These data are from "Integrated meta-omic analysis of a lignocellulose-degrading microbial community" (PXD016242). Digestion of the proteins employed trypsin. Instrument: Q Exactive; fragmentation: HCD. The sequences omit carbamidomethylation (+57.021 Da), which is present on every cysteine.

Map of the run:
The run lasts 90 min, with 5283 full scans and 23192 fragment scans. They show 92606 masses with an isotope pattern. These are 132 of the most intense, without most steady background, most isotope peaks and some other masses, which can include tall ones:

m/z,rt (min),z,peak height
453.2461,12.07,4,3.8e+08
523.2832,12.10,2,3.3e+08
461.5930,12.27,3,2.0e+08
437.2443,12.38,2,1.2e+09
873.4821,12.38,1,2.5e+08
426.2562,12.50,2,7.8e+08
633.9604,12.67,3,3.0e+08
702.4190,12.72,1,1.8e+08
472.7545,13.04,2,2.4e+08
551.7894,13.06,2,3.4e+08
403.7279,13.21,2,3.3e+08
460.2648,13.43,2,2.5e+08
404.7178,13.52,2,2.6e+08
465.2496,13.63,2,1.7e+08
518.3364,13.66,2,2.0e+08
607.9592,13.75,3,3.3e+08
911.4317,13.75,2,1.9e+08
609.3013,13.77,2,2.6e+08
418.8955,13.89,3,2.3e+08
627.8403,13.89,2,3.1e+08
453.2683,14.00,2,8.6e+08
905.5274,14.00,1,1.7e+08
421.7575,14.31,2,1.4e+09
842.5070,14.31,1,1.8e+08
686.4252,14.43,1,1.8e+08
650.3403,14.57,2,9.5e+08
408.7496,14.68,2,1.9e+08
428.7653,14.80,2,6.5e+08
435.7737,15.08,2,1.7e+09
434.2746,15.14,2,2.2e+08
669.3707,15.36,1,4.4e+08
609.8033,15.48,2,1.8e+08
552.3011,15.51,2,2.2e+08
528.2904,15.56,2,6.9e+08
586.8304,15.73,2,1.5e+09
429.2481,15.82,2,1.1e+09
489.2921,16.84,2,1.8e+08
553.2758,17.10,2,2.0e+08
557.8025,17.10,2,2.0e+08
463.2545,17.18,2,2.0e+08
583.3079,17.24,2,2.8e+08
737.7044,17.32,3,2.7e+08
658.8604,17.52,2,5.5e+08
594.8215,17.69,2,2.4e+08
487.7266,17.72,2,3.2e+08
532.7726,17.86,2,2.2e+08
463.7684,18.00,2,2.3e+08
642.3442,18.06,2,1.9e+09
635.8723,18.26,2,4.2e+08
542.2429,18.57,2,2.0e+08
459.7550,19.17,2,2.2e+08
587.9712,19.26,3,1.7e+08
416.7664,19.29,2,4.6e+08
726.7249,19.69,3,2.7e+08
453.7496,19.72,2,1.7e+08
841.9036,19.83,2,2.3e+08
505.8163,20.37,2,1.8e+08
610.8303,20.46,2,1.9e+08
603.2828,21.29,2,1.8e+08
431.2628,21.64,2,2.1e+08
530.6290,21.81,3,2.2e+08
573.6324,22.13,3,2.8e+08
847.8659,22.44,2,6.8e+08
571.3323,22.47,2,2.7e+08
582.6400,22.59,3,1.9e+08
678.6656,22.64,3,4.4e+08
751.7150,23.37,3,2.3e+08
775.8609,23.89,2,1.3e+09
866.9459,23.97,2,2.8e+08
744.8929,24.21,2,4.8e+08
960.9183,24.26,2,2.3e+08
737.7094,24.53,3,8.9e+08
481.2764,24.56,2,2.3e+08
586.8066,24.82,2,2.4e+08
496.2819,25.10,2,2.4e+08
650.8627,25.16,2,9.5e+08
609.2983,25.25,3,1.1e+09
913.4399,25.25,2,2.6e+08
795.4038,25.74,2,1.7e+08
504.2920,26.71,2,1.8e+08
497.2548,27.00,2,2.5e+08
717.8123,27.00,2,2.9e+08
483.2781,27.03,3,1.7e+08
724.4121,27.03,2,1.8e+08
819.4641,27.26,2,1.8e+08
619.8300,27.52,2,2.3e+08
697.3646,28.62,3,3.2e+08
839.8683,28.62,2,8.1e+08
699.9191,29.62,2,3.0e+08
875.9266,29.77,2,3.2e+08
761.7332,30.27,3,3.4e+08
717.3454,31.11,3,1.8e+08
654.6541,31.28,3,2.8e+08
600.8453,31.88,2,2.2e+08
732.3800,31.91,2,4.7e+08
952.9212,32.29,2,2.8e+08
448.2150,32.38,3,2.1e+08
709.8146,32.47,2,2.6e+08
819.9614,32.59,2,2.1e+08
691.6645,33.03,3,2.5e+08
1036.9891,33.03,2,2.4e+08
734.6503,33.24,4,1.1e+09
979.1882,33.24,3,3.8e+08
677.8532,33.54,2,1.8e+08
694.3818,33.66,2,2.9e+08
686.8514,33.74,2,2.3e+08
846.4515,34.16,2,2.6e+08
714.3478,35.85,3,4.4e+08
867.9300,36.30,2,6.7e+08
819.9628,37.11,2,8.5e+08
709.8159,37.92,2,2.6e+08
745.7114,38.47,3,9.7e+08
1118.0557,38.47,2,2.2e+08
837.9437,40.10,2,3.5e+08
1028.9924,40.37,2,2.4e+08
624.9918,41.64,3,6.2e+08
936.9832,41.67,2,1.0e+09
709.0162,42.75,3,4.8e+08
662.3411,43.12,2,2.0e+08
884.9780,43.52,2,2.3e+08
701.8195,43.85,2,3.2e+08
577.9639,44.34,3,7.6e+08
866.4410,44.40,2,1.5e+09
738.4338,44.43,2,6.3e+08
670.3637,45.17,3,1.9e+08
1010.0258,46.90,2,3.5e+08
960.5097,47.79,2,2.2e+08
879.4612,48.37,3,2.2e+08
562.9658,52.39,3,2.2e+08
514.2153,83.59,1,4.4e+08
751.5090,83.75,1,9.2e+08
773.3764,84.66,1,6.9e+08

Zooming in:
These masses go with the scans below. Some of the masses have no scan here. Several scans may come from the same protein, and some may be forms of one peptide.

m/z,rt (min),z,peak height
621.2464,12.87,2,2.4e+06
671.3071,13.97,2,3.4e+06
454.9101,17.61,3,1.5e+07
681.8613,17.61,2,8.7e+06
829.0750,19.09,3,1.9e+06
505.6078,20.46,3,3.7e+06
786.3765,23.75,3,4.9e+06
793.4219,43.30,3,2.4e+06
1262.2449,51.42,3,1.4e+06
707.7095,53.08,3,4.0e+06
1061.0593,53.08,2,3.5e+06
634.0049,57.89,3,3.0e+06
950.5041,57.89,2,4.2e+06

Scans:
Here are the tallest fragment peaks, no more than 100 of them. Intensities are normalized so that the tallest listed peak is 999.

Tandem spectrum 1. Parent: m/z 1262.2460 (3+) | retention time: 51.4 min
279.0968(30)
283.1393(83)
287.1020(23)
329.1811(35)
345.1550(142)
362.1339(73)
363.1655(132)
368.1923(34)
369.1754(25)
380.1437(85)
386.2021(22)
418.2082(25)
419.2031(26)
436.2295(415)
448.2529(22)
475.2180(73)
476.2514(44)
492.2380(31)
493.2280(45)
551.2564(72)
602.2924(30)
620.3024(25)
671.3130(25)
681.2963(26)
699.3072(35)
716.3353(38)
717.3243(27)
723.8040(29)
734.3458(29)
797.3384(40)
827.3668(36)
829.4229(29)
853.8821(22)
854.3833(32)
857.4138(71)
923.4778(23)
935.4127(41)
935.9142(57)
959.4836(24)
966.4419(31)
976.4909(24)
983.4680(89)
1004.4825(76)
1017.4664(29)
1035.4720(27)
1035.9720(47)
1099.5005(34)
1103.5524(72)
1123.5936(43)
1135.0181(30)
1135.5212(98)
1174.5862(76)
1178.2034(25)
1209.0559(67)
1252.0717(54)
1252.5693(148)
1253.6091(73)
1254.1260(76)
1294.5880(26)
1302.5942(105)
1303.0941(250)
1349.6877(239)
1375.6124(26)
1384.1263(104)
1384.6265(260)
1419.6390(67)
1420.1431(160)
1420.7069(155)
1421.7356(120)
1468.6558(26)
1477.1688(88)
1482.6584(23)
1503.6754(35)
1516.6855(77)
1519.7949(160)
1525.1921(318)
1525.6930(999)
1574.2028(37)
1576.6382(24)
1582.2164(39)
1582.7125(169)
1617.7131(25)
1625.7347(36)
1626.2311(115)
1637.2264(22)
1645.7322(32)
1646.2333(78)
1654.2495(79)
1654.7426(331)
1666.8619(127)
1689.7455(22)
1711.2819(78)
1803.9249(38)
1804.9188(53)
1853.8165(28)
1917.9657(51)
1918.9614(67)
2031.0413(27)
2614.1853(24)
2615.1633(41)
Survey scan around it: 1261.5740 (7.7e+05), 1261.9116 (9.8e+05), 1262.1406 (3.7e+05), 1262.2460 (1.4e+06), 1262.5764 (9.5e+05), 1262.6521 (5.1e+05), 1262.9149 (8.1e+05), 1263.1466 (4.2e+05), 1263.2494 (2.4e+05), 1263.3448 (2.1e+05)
Match: FSQLGSNPN[Deamidated]AYTSFAQTVYLFSCTDRFEDNFR isolated at M+1 (confidence 85%)
Marked peaks:
ion	m/z
int(SQL)	329.1811
b3-18	345.1550
b3	363.1655
int(SQLG)	386.2021
y3-17	419.2031
y3	436.2295
a4	448.2529
b4	476.2514
y7(2+)	492.2380
y4	551.2564
b6-18	602.2924
b6	620.3024
b7-18	716.3353
b7-17	717.3243
y11(2+)	723.8040
b7	734.3458
y12(2+)	797.3384
y6	827.3668
y13(2+)	853.8821
y13(2+) iso1	854.3833
y14(2+)	935.4127
y14(2+) iso1	935.9142
y7-17	966.4419
y7	983.4680
b10	1017.4664
y16(2+)	1035.4720
y16(2+) iso1	1035.9720
y17(2+)	1099.5005
y18(2+)	1135.0181
y18(2+) iso1	1135.5212
y20(2+)	1252.0717
y20(2+) iso1	1252.5693
y21(2+)	1302.5942
y21(2+) iso1	1303.0941
y22-17(2+)	1375.6124
y22(2+)	1384.1263
y22(2+) iso1	1384.6265
y23(2+)	1419.6390
y23(2+) iso1	1420.1431
y24-17(2+)	1468.6558
y24(2+)	1477.1688
y25-18(2+)	1516.6855
y25(2+)	1525.6930
y26-17(2+)	1574.2028
y12-17	1576.6382
y26(2+)	1582.7125
y27-17(2+)	1617.7131
y27(2+)	1626.2311
y28-18(2+)	1645.7322
y28-18(2+) iso1	1646.2333
y28(2+)	1654.7426
y29(2+)	1711.2819

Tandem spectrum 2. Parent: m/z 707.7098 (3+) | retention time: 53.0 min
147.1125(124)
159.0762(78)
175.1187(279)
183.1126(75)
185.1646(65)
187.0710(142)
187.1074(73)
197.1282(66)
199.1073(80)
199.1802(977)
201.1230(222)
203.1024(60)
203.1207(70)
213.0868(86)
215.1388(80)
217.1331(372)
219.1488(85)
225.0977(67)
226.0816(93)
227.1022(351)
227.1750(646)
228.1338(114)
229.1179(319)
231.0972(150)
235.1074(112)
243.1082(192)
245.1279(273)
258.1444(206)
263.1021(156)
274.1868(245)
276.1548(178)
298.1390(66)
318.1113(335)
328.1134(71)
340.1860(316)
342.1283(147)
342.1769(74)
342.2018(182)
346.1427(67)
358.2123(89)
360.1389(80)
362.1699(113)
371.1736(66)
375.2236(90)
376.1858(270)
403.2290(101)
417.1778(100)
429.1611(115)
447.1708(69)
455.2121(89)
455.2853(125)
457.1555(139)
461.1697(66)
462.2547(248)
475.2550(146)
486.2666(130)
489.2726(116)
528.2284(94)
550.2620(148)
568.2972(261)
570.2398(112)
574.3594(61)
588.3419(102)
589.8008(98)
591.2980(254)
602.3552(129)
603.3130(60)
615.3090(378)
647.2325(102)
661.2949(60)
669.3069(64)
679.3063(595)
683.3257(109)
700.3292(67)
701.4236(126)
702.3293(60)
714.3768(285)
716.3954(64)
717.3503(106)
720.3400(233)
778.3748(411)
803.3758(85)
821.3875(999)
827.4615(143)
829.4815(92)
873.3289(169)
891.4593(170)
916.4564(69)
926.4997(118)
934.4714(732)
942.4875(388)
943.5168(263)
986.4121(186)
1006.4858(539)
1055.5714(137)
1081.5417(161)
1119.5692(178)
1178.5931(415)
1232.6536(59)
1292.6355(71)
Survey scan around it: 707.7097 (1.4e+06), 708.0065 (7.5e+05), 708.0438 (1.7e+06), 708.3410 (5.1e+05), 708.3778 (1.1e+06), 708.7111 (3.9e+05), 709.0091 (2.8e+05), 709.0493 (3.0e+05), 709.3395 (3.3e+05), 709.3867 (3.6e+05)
Match: LLLDFVQNPFITEESVEK (confidence 99%)
Marked peaks:
ion	m/z
y1	147.1125
a2	199.1802
b2	227.1750
y2-18	258.1444
y2	276.1548
int(TEE-18)	342.1283
int(VQN)	342.1769
int(LLD)	342.2018
int(PFI)	358.2123
int(TEE)	360.1389
int(DFV)	362.1699
y3	375.2236
int(LDF)	376.1858
int(TEES)	447.1708
b4	455.2853
y4	462.2547
int(LDFV)	475.2550
int(LLDF)	489.2726
a5	574.3594
y10(2+)	589.8008
y5	591.2980
b5	602.3552
b6	701.4236
y6-18	702.3293
y6	720.3400
y7-18	803.3758
y7	821.3875
b7	829.4815
y8-18	916.4564
b8-17	926.4997
y8	934.4714
b8	943.5168
y9	1081.5417
y10	1178.5931
y11	1292.6355

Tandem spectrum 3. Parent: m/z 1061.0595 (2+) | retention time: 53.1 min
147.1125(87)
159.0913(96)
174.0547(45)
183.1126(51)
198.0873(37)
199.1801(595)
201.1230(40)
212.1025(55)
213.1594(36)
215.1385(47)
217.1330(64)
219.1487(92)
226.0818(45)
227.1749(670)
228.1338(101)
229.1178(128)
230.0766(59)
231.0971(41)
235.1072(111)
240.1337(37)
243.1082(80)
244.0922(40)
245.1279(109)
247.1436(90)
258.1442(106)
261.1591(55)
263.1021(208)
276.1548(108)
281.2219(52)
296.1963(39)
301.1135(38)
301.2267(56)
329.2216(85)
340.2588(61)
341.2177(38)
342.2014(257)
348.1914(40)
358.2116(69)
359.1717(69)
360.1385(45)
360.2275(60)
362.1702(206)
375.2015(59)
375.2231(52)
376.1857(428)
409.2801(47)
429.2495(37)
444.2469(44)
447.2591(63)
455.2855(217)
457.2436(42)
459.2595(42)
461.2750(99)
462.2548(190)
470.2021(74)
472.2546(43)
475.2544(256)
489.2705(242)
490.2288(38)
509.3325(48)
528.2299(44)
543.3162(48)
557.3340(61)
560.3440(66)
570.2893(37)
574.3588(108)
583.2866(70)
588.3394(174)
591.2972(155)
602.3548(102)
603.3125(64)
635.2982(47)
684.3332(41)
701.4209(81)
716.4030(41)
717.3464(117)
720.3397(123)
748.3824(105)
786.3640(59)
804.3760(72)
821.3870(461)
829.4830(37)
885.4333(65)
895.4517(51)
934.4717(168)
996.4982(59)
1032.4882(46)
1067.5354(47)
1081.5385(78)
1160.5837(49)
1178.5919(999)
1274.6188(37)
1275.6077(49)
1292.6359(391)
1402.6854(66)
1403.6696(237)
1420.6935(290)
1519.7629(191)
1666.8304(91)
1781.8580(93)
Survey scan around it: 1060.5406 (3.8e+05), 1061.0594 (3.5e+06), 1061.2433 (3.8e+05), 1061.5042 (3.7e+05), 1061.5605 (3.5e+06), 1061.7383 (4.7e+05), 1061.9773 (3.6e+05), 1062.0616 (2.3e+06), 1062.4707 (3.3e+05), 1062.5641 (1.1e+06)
The same neutral mass as scan 2, at another charge and at about the same time. Recurring here: scan 2's y4, y5, y6, y7, y8, y9, y10 and y11.
Match: LLLDFVQNPFITEESVEK (confidence 99%)
Marked peaks:
ion	m/z
y1	147.1125
a2	199.1801
int(LD-28)	201.1230
int(NP)	212.1025
int(IT)	215.1385
int(PF-28)	217.1330
int(FV-28)	219.1487
b2	227.1749
int(VQ)	228.1338
int(LD)	229.1178
int(TE)	231.0971
int(DF-28)	235.1072
int(QN)	243.1082
int(PF)	245.1279
int(FV)	247.1436
y2-18	258.1442
int(FI)	261.1591
int(DF)	263.1021
y2	276.1548
b3	340.2588
int(LLD)	342.2014
int(PFI)	358.2116
int(NPF)	359.1717
int(TEE)	360.1385
int(DFV)	362.1702
int(FVQ)	375.2015
y3	375.2231
int(LDF)	376.1857
y4-18	444.2469
b4	455.2855
int(PFIT)	459.2595
y4	462.2548
int(NPFI)	472.2546
int(LDFV)	475.2544
int(LLDF)	489.2705
int(DFVQ)	490.2288
a5	574.3588
y5	591.2972
b5	602.3548
b6	701.4209
int(PFITEE)	717.3464
y6	720.3397
y7	821.3870
b7	829.4830
y8	934.4717
y9	1081.5385
y10-18	1160.5837
y10	1178.5919
y11-18	1274.6188
y11-17	1275.6077
y11	1292.6359
y12-18	1402.6854
y12-17	1403.6696
y12	1420.6935
y13	1519.7629
y14	1666.8304
y15	1781.8580

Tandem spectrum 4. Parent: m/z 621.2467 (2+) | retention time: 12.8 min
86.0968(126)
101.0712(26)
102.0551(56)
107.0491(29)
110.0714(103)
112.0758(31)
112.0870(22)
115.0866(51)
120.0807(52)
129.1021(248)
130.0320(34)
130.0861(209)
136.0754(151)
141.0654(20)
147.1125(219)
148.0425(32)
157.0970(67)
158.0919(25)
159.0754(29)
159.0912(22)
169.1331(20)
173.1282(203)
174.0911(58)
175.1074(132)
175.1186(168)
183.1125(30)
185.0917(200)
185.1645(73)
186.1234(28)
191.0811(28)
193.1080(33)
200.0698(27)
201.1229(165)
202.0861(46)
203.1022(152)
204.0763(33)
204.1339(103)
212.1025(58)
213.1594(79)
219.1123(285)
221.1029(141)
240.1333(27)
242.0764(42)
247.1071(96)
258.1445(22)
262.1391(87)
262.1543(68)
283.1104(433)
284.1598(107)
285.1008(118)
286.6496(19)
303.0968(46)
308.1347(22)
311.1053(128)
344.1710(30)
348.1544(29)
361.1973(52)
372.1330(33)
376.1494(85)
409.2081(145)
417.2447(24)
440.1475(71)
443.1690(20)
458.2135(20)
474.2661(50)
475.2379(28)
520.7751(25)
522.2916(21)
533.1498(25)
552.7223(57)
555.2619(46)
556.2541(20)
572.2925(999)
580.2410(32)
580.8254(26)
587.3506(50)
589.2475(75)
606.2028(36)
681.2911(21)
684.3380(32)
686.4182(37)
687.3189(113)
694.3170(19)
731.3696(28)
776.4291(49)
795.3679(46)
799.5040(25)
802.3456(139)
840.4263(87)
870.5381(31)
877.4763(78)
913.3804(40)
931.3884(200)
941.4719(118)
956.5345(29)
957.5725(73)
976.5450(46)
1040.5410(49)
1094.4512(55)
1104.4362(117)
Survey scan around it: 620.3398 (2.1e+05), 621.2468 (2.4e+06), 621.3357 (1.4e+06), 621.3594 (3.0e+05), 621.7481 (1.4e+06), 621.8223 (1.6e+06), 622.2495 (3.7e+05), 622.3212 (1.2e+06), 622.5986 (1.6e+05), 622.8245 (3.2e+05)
Match: M[Oxidation]YEDDPNWR (confidence 99%)
Marked peaks:
ion	m/z
E immonium	102.0551
R-17 immonium	112.0870
Y immonium	136.0754
y1-17	158.0919
W immonium	159.0912
y1	175.1186
b2-64	247.1071
a2	283.1104
y4(2+)	286.6496
b2	311.1053
y2	361.1973
b3-64	376.1494
b3	440.1475
y3-17	458.2135
y3	475.2379
y4-17	555.2619
y4	572.2925
parent-64(2+)	589.2475
b5-64	606.2028
y5	687.3189
y6	802.3456
y7-18	913.3804
y7	931.3884
y8	1094.4512

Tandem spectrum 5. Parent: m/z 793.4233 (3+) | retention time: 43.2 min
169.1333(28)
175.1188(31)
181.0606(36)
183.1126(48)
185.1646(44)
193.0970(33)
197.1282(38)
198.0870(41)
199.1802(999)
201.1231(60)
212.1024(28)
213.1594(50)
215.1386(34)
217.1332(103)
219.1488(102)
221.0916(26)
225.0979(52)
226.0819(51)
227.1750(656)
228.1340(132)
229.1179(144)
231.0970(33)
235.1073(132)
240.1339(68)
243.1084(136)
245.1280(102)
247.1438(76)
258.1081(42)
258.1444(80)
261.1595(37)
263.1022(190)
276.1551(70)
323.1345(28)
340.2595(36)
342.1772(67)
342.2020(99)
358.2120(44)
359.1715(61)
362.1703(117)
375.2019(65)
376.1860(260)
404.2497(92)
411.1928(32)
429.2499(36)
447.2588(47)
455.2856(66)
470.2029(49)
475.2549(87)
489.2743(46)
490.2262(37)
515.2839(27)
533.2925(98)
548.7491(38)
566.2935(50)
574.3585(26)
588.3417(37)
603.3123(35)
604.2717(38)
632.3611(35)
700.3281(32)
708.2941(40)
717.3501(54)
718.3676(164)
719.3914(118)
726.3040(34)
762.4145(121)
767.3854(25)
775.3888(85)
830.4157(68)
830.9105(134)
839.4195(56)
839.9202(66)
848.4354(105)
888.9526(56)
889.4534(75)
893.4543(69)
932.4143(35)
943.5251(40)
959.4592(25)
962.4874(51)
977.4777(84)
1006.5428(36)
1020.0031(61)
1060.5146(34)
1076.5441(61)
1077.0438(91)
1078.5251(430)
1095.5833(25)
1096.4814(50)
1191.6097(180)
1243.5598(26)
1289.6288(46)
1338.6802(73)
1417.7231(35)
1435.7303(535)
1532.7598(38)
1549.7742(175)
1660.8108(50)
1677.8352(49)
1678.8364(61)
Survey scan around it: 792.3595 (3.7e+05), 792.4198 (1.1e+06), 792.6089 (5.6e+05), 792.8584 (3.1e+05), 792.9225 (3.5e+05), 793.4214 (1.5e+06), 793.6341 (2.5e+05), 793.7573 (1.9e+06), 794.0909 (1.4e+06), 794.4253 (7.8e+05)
Compared with scan 2, the neutral mass is about 257.14 Da heavier. Shared peaks include that scan's b2, b4, b8 and y2. Moved by the same mass: scan 2's y1 to 404.2497 (y3 here), y3 to 632.3611 (y5 here), y4 to 719.3914 (y6 here), y5 to 848.4354 (y7 here), y6 to 977.4777 (y8 here).
Match: LLLDFVQNPFITEESVEKEK (confidence 99%)
Marked peaks:
ion	m/z
int(IT-18)	197.1282
a2	199.1802
int(LD-28)	201.1231
int(NP)	212.1024
int(IT)	215.1386
int(PF-28)	217.1332
int(FV-28)	219.1488
b2	227.1750
int(VQ)	228.1340
int(LD)	229.1179
int(TE)	231.0970
int(DF-28)	235.1073
int(QN)	243.1084
int(PF)	245.1280
int(FV)	247.1438
y2-18	258.1444
int(FI)	261.1595
int(DF)	263.1022
y2	276.1551
b3	340.2595
int(VQN)	342.1772
int(LLD)	342.2020
int(PFI)	358.2120
int(NPF)	359.1715
int(DFV)	362.1703
int(FVQ)	375.2019
int(LDF)	376.1860
y3	404.2497
b4	455.2856
int(LDFV)	475.2549
int(DFVQ)	490.2262
y4-18	515.2839
y4	533.2925
y5	632.3611
y12(2+)	718.3676
y6	719.3914
y13(2+)	775.3888
y14-17(2+)	830.9105
y14(2+)	839.4195
y14(2+) iso1	839.9202
y7	848.4354
y15(2+)	888.9526
y15(2+) iso1	889.4534
b8	943.5251
y8-18	959.4592
y16(2+)	962.4874
y8	977.4777
y17(2+)	1020.0031
y9-18	1060.5146
y18(2+)	1076.5441
y18(2+) iso1	1077.0438
y9	1078.5251
y10	1191.6097
y11	1338.6802
y12-18	1417.7231
y12	1435.7303
y13-17	1532.7598
y13	1549.7742
y14-17	1660.8108
y14	1677.8352
y14 iso1	1678.8364

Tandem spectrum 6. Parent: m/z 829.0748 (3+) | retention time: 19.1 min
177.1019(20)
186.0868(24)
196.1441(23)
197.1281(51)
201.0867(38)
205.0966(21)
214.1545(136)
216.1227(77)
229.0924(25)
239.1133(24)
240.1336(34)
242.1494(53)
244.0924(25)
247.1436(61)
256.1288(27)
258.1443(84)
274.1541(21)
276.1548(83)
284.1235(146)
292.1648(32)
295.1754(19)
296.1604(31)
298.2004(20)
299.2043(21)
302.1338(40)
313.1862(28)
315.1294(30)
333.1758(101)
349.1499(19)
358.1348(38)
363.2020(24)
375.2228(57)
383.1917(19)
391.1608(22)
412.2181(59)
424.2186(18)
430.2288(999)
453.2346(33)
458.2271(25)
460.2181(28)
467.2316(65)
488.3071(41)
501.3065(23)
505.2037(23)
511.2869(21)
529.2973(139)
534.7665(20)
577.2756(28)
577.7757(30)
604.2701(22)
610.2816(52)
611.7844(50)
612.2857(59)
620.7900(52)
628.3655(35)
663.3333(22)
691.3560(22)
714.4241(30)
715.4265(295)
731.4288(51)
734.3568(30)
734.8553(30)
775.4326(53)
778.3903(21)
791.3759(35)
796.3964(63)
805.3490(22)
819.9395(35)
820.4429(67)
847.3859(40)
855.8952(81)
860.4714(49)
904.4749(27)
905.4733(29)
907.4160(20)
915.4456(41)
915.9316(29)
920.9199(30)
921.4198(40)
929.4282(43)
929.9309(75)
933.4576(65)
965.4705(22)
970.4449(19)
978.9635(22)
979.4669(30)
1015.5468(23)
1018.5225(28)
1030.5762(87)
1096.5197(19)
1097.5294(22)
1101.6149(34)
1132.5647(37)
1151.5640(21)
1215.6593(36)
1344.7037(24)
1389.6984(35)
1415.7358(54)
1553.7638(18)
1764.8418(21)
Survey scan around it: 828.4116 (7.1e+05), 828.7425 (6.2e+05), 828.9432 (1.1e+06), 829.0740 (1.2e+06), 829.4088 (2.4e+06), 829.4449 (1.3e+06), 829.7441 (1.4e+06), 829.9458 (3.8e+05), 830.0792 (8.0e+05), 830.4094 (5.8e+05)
Match: KYANFATHYGSINNEFVVPGEK (confidence 99%)
Marked peaks:
ion	m/z
int(AN)	186.0868
int(VP)	197.1281
int(NN)	229.0924
int(TH)	239.1133
int(NE)	244.0924
int(FV)	247.1436
y2-18	258.1443
b2-18	274.1541
y2	276.1548
int(PGE)	284.1235
b2	292.1648
y3	333.1758
int(YAN)	349.1499
int(NNE)	358.1348
b3	363.2020
int(VPGE)	383.1917
int(NEF)	391.1608
y4-18	412.2181
y4	430.2288
b8-18(2+)	458.2271
b4-17	460.2181
b8(2+)	467.2316
int(NNEF)	505.2037
y5-18	511.2869
y5	529.2973
b10(2+)	577.2756
b10(2+) iso1	577.7757
b11-18(2+)	611.7844
b11-18(2+) iso1	612.2857
b11(2+)	620.7900
y6	628.3655
b13(2+)	734.3568
b13(2+) iso1	734.8553
y7	775.4326
b7-18	778.3903
b14(2+)	791.3759
b7	796.3964
b15-17(2+)	847.3859
b15(2+)	855.8952
y8	904.4749
y8 iso1	905.4733
b8-18	915.4456
b16-17(2+)	920.9199
b16-17(2+) iso1	921.4198
b16(2+)	929.4282
b16(2+) iso1	929.9309
b8	933.4576
b17-17(2+)	970.4449
b17(2+)	978.9635
b17(2+) iso1	979.4669
y9	1018.5225
b9	1096.5197
y20(2+)	1097.5294
y10	1132.5647
y13	1389.6984

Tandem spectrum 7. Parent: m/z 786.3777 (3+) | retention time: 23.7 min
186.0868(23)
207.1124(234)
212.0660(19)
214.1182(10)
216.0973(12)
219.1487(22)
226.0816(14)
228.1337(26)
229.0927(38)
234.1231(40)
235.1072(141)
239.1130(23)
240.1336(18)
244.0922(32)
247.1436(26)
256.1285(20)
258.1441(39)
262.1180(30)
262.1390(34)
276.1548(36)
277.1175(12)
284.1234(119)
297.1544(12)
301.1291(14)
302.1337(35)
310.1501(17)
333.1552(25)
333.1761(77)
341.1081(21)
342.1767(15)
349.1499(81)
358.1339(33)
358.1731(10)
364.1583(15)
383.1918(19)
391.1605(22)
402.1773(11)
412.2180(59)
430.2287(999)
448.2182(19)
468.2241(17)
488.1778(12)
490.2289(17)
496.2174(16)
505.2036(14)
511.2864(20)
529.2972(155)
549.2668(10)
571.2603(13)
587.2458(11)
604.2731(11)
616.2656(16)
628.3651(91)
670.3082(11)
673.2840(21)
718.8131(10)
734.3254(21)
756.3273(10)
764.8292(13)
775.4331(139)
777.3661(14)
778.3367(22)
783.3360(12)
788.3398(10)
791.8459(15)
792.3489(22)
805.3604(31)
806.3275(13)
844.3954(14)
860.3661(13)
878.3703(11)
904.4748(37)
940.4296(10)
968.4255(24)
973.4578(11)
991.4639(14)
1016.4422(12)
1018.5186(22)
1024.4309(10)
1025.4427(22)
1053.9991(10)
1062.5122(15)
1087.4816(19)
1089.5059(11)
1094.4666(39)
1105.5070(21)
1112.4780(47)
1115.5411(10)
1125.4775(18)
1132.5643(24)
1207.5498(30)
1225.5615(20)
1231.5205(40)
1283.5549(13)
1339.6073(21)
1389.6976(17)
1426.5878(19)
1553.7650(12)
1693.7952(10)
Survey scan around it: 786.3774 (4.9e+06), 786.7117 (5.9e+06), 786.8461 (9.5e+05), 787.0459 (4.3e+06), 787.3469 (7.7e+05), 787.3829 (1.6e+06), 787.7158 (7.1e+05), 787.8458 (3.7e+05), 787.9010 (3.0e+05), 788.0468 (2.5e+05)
Against scan 6, this peptide measures about 128.09 Da lighter. Recurring here: that scan's y4, y5, y6, y7, y8, y9, y10 and y13. Shifted by that mass, divided by the ion's charge: scan 6's b3 to 235.1072 (b2 here), b8 to 805.3604 (b7 here), b9 to 968.4255 (b8 here), b13(2+) to 670.3082 (b12(2+) here), b15(2+) to 791.8459 (b14(2+) here).
Match: YANFATHYGSINNEFVVPGEK (confidence 99%)
Marked peaks:
ion	m/z
int(AN)	186.0868
a2	207.1124
int(NE-28)	216.0973
int(FV-28)	219.1487
int(NE-18)	226.0816
int(IN)	228.1337
int(NN)	229.0927
int(NF-28)	234.1231
b2	235.1072
int(TH)	239.1130
int(NE)	244.0922
int(FV)	247.1436
y2-18	258.1441
int(NF)	262.1180
y2	276.1548
int(EF)	277.1175
int(PGE)	284.1234
int(HY)	301.1291
int(ATH)	310.1501
int(ANF)	333.1552
y3	333.1761
int(INN)	342.1767
b3	349.1499
int(NNE)	358.1339
int(VPGE)	383.1918
int(NEF)	391.1605
int(THY)	402.1773
y4-18	412.2180
y4	430.2287
a4	468.2241
int(NEFV)	490.2289
b4	496.2174
int(NNEF)	505.2036
y5-18	511.2864
y5	529.2972
b11-18(2+)	604.2731
y6	628.3651
b12(2+)	670.3082
b13-17(2+)	718.8131
y7	775.4331
a7	777.3661
b14-17(2+)	783.3360
b7-17	788.3398
b14(2+)	791.8459
b14(2+) iso1	792.3489
b7	805.3604
y8	904.4748
a8	940.4296
b8	968.4255
y9	1018.5186
b9	1025.4427
b10-18	1094.4666
b10	1112.4780
y10-17	1115.5411
y10	1132.5643
b11-18	1207.5498
b11	1225.5615
b12	1339.6073
y13	1389.6976

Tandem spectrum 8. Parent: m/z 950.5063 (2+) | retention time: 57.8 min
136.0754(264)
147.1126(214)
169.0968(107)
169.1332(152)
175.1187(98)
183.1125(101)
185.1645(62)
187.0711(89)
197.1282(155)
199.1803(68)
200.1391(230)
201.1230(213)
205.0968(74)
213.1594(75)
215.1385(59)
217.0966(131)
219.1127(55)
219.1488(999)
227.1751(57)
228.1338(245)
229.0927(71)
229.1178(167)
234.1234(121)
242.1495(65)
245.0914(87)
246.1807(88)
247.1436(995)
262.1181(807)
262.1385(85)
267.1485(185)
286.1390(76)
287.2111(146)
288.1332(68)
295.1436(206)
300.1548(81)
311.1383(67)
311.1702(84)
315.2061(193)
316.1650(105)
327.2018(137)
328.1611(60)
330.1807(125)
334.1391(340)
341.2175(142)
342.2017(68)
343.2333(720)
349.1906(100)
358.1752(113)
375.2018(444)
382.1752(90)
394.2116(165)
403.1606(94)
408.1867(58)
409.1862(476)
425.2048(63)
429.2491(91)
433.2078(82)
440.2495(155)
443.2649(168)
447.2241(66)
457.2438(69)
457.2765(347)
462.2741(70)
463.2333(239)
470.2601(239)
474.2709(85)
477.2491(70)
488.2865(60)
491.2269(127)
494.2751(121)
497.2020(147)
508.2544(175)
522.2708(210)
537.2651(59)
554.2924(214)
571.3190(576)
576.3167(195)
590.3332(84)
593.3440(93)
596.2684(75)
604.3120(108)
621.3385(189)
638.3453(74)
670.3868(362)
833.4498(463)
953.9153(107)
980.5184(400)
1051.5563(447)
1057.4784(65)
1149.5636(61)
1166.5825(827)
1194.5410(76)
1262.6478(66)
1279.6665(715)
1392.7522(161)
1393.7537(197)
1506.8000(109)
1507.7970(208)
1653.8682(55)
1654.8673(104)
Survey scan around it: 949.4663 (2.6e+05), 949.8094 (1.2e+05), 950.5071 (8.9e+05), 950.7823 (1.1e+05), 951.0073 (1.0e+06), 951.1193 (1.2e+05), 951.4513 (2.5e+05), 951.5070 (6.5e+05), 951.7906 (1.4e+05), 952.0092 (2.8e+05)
Match: VFFNLLDAFYVNNPVK (confidence 99%)
Marked peaks:
ion	m/z
Y immonium	136.0754
y1	147.1126
int(PV-28)	169.1332
int(DA)	187.0711
int(PV)	197.1282
int(LL-28)	199.1803
int(NL-28)	200.1391
int(LD-28)	201.1230
int(AF)	219.1127
a2	219.1488
int(LL)	227.1751
int(NL)	228.1338
int(NN)	229.0927
int(LD)	229.1178
int(FN-28)	234.1234
y2	246.1807
b2	247.1436
int(FN)	262.1181
int(FF-28)	267.1485
int(FF)	295.1436
int(LDA)	300.1548
int(FY)	311.1383
int(NPV)	311.1702
int(VNN)	328.1611
int(DAF)	334.1391
int(NLL)	341.2175
int(LLD)	342.2017
y3	343.2333
int(FNL)	375.2018
int(AFY)	382.1752
b3	394.2116
int(FFN)	409.1862
y4-17	440.2495
int(LDAF)	447.2241
y4	457.2765
int(FNLL)	488.2865
b4-17	491.2269
int(DAFY)	497.2020
b4	508.2544
int(FFNL)	522.2708
y5-17	554.2924
y5	571.3190
a5	593.3440
b5-17	604.3120
b5	621.3385
y6	670.3868
y7	833.4498
y8	980.5184
y9	1051.5563
y10-17	1149.5636
y10	1166.5825
y11-17	1262.6478
y11	1279.6665
y12	1392.7522
y12 iso1	1393.7537
y13	1506.8000
y14	1653.8682
y14 iso1	1654.8673

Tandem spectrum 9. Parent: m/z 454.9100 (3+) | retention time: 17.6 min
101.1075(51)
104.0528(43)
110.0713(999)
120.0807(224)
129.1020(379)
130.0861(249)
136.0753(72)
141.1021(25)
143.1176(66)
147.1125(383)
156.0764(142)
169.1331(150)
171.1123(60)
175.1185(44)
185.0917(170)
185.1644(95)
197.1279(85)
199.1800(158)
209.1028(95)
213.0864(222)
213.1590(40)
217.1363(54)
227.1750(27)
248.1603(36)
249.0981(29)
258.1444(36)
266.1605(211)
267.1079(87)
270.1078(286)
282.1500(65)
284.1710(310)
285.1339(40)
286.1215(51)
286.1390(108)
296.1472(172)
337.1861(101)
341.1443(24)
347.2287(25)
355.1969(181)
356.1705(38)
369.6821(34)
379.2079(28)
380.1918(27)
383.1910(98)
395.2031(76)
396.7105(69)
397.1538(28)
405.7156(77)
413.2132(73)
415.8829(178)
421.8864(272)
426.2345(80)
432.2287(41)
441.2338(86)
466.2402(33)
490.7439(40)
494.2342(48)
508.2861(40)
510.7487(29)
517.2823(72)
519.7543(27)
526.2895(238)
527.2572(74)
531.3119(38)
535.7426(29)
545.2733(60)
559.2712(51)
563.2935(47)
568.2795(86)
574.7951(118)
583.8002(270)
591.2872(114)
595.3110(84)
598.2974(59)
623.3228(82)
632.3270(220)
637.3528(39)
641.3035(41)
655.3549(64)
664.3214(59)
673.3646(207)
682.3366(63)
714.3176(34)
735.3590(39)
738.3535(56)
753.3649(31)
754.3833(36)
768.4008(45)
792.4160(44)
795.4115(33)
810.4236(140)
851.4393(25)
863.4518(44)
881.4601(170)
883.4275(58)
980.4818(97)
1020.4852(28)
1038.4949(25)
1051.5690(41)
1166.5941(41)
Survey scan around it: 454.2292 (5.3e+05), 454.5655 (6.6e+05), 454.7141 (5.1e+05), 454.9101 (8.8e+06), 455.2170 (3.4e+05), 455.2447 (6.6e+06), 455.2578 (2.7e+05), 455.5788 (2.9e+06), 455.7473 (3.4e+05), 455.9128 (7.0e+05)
Match: VPDGIAHFLEHK (confidence 99%)
Marked peaks:
ion	m/z
K immonium	101.1075
H immonium	110.0713
F immonium	120.0807
y1-18	129.1020
y1-17	130.0861
int(GI-28)	143.1176
y1	147.1125
a2	169.1331
int(GI)	171.1123
int(PD-28)	185.0917
b2	197.1279
int(AH)	209.1028
int(PD)	213.0864
int(EH-18)	249.0981
y2-18	266.1605
int(EH)	267.1079
int(PDG)	270.1078
y2	284.1710
int(HF)	285.1339
int(DGI)	286.1390
y5(2+)	337.1861
int(AHF)	356.1705
int(GIAH)	379.2079
int(LEH)	380.1918
int(PDGI)	383.1910
y3-18	395.2031
y6-18(2+)	396.7105
y6(2+)	405.7156
y3	413.2132
y11(3+)	421.8864
y7-18(2+)	432.2287
y7(2+)	441.2338
y4-18	508.2861
y9-18(2+)	517.2823
int(HFLE)	527.2572
y10-18(2+)	574.7951
y10(2+)	583.8002
int(PDGIAH)	591.2872
y11-18(2+)	623.3228
y11(2+)	632.3270
y5-18	655.3549
y5	673.3646
y6-18	792.4160
y6	810.4236
y7-18	863.4518
y7	881.4601
y9	1051.5690
y10	1166.5941

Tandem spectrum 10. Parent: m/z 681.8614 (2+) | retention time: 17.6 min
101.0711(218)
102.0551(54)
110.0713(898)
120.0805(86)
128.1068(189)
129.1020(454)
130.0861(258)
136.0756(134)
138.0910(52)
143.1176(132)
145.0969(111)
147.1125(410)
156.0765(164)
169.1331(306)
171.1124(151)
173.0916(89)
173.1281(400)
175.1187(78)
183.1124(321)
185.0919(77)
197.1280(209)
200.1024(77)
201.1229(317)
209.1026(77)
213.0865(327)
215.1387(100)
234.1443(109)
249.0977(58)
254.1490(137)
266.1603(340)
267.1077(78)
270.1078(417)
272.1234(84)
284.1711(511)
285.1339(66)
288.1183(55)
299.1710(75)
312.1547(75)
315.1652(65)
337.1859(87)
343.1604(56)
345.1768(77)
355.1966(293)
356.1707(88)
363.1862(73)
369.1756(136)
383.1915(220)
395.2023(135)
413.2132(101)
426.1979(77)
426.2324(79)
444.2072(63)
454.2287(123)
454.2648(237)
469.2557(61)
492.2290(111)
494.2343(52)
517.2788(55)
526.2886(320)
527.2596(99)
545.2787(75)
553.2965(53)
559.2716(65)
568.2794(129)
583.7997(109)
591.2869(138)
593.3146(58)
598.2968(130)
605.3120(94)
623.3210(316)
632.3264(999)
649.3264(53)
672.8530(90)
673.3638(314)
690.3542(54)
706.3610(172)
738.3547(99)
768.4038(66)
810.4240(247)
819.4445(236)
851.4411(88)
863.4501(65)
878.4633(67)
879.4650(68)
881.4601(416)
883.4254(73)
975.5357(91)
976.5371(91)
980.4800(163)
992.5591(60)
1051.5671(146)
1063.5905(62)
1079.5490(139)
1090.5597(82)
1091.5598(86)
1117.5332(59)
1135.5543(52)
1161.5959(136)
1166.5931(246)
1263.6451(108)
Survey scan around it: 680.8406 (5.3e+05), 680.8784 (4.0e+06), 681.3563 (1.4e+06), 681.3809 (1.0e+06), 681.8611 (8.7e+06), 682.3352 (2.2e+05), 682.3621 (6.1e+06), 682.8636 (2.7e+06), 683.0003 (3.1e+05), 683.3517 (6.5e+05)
The same neutral mass as scan 9, at another charge and at about the same time. The peaks in common include scan 9's y3, y5, y6, y7, y9, y10, y10(2+) and y11(2+).
Match: VPDGIAHFLEHK (confidence 99%)
Marked peaks:
ion	m/z
E immonium	102.0551
H immonium	110.0713
F immonium	120.0805
y1-18	129.1020
y1-17	130.0861
int(GI-28)	143.1176
y1	147.1125
a2	169.1331
int(GI)	171.1124
int(PD-28)	185.0919
b2	197.1280
int(AH)	209.1026
int(PD)	213.0865
int(EH-18)	249.0977
y2-18	266.1603
int(EH)	267.1077
int(PDG)	270.1078
y2	284.1711
int(HF)	285.1339
b3	312.1547
int(AHF)	356.1707
b4	369.1756
int(PDGI)	383.1915
y3-18	395.2023
y3	413.2132
int(PDGIA)	454.2287
int(IAHF)	469.2557
y9-18(2+)	517.2788
int(HFLE)	527.2596
b6	553.2965
y10(2+)	583.7997
int(PDGIAH)	591.2869
y11-18(2+)	623.3210
y11(2+)	632.3264
parent-18(2+)	672.8530
y5	673.3638
b7	690.3542
y6	810.4240
y7-18	863.4501
y7	881.4601
y8-18	976.5371
y9	1051.5671
b10	1079.5490
y10	1166.5931
y11	1263.6451

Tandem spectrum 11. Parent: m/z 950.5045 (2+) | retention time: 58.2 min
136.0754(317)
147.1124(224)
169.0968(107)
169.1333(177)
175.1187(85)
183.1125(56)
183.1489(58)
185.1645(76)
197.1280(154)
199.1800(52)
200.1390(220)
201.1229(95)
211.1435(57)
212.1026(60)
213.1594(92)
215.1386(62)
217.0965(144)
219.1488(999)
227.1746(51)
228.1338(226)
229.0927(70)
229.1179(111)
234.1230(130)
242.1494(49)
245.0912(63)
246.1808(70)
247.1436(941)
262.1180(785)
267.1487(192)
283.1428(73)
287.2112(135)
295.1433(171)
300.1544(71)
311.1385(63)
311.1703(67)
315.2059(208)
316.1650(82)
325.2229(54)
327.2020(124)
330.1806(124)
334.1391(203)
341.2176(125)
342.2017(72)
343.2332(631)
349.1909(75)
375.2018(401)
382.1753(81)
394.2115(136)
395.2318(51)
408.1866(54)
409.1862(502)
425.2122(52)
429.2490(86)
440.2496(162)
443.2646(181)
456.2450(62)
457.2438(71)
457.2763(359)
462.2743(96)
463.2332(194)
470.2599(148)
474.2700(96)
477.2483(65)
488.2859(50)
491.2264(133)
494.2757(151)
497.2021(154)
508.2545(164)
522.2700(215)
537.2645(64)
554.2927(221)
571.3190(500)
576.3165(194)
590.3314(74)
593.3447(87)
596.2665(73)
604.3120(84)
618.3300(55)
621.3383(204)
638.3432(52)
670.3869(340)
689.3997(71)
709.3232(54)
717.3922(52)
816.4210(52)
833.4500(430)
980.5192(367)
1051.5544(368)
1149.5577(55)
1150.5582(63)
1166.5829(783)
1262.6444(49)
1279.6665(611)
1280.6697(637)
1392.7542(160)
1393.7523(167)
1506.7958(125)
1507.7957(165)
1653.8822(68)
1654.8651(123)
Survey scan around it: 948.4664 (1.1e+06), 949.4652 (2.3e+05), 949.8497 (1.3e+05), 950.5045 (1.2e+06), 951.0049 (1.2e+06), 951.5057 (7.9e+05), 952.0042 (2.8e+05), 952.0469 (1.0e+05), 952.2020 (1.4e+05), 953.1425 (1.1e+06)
Same precursor as scan 8 and at about the same time. Recurring here: scan 8's y6, y7, y8, y9, y10, y11, y12 and y13.
Match: VFFNLLDAFYVNNPVK (confidence 99%)
Marked peaks:
ion	m/z
Y immonium	136.0754
y1	147.1124
int(PV-28)	169.1333
int(PV)	197.1280
int(LL-28)	199.1800
int(NL-28)	200.1390
int(LD-28)	201.1229
int(NP)	212.1026
a2	219.1488
int(LL)	227.1746
int(NL)	228.1338
int(NN)	229.0927
int(LD)	229.1179
int(FN-28)	234.1230
y2	246.1808
b2	247.1436
int(FN)	262.1180
int(FF-28)	267.1487
int(FY-28)	283.1428
int(FF)	295.1433
int(LDA)	300.1544
int(FY)	311.1385
int(NPV)	311.1703
y3-18	325.2229
int(DAF)	334.1391
int(NLL)	341.2176
int(LLD)	342.2017
y3	343.2332
int(FNL)	375.2018
int(AFY)	382.1753
b3	394.2115
int(FFN)	409.1862
int(VNNP)	425.2122
y4-17	440.2496
int(NLLD)	456.2450
y4	457.2763
int(FNLL)	488.2859
b4-17	491.2264
int(DAFY)	497.2021
b4	508.2545
int(FFNL)	522.2700
y5-17	554.2927
y5	571.3190
a5	593.3447
b5-17	604.3120
b5	621.3383
y6	670.3869
b6-17	717.3922
y7-17	816.4210
y7	833.4500
y8	980.5192
y9	1051.5544
y10-17	1149.5577
y10-17 iso1	1150.5582
y10	1166.5829
y11-17	1262.6444
y11	1279.6665
y11 iso1	1280.6697
y12	1392.7542
y12 iso1	1393.7523
y13	1506.7958
y13 iso1	1507.7957

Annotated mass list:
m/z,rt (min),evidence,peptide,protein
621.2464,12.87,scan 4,M[Oxidation]YEDDPNWR,Peptidase M16 domain protein (A3DE38)
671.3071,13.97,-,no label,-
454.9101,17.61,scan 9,VPDGIAHFLEHK,Peptidase M16 domain protein (A3DE38)
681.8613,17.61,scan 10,VPDGIAHFLEHK,Peptidase M16 domain protein (A3DE38)
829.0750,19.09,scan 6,KYANFATHYGSINNEFVVPGEK,Peptidase M16 domain protein (A3DE38)
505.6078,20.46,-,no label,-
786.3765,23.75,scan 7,YANFATHYGSINNEFVVPGEK,Peptidase M16 domain protein (A3DE38)
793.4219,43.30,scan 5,LLLDFVQNPFITEESVEKEK,Peptidase M16 domain protein (A3DE38)
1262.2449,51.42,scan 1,FSQLGSNPN[Deamidated]AYTSFAQTVYLFSCTDRFEDNFR isolated at M+1,Peptidase M16 domain protein (A3DE38)
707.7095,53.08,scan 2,LLLDFVQNPFITEESVEK,Peptidase M16 domain protein (A3DE38)
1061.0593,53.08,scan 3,LLLDFVQNPFITEESVEK,Peptidase M16 domain protein (A3DE38)
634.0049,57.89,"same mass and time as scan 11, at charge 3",VFFNLLDAFYVNNPVK,Peptidase M16 domain protein (A3DE38)
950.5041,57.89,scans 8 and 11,VFFNLLDAFYVNNPVK,Peptidase M16 domain protein (A3DE38)

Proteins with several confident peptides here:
- Scans 1, 2, 3, 4, 5, 6, 7, 8, 9, 10 and 11: 8 peptides of Peptidase M16 domain protein (Cthe_0985, A3DE38, Acetivibrio thermocellus). These scans cover residues 37-58, 63-74, 87-138 and 147-171 of its 427 residues.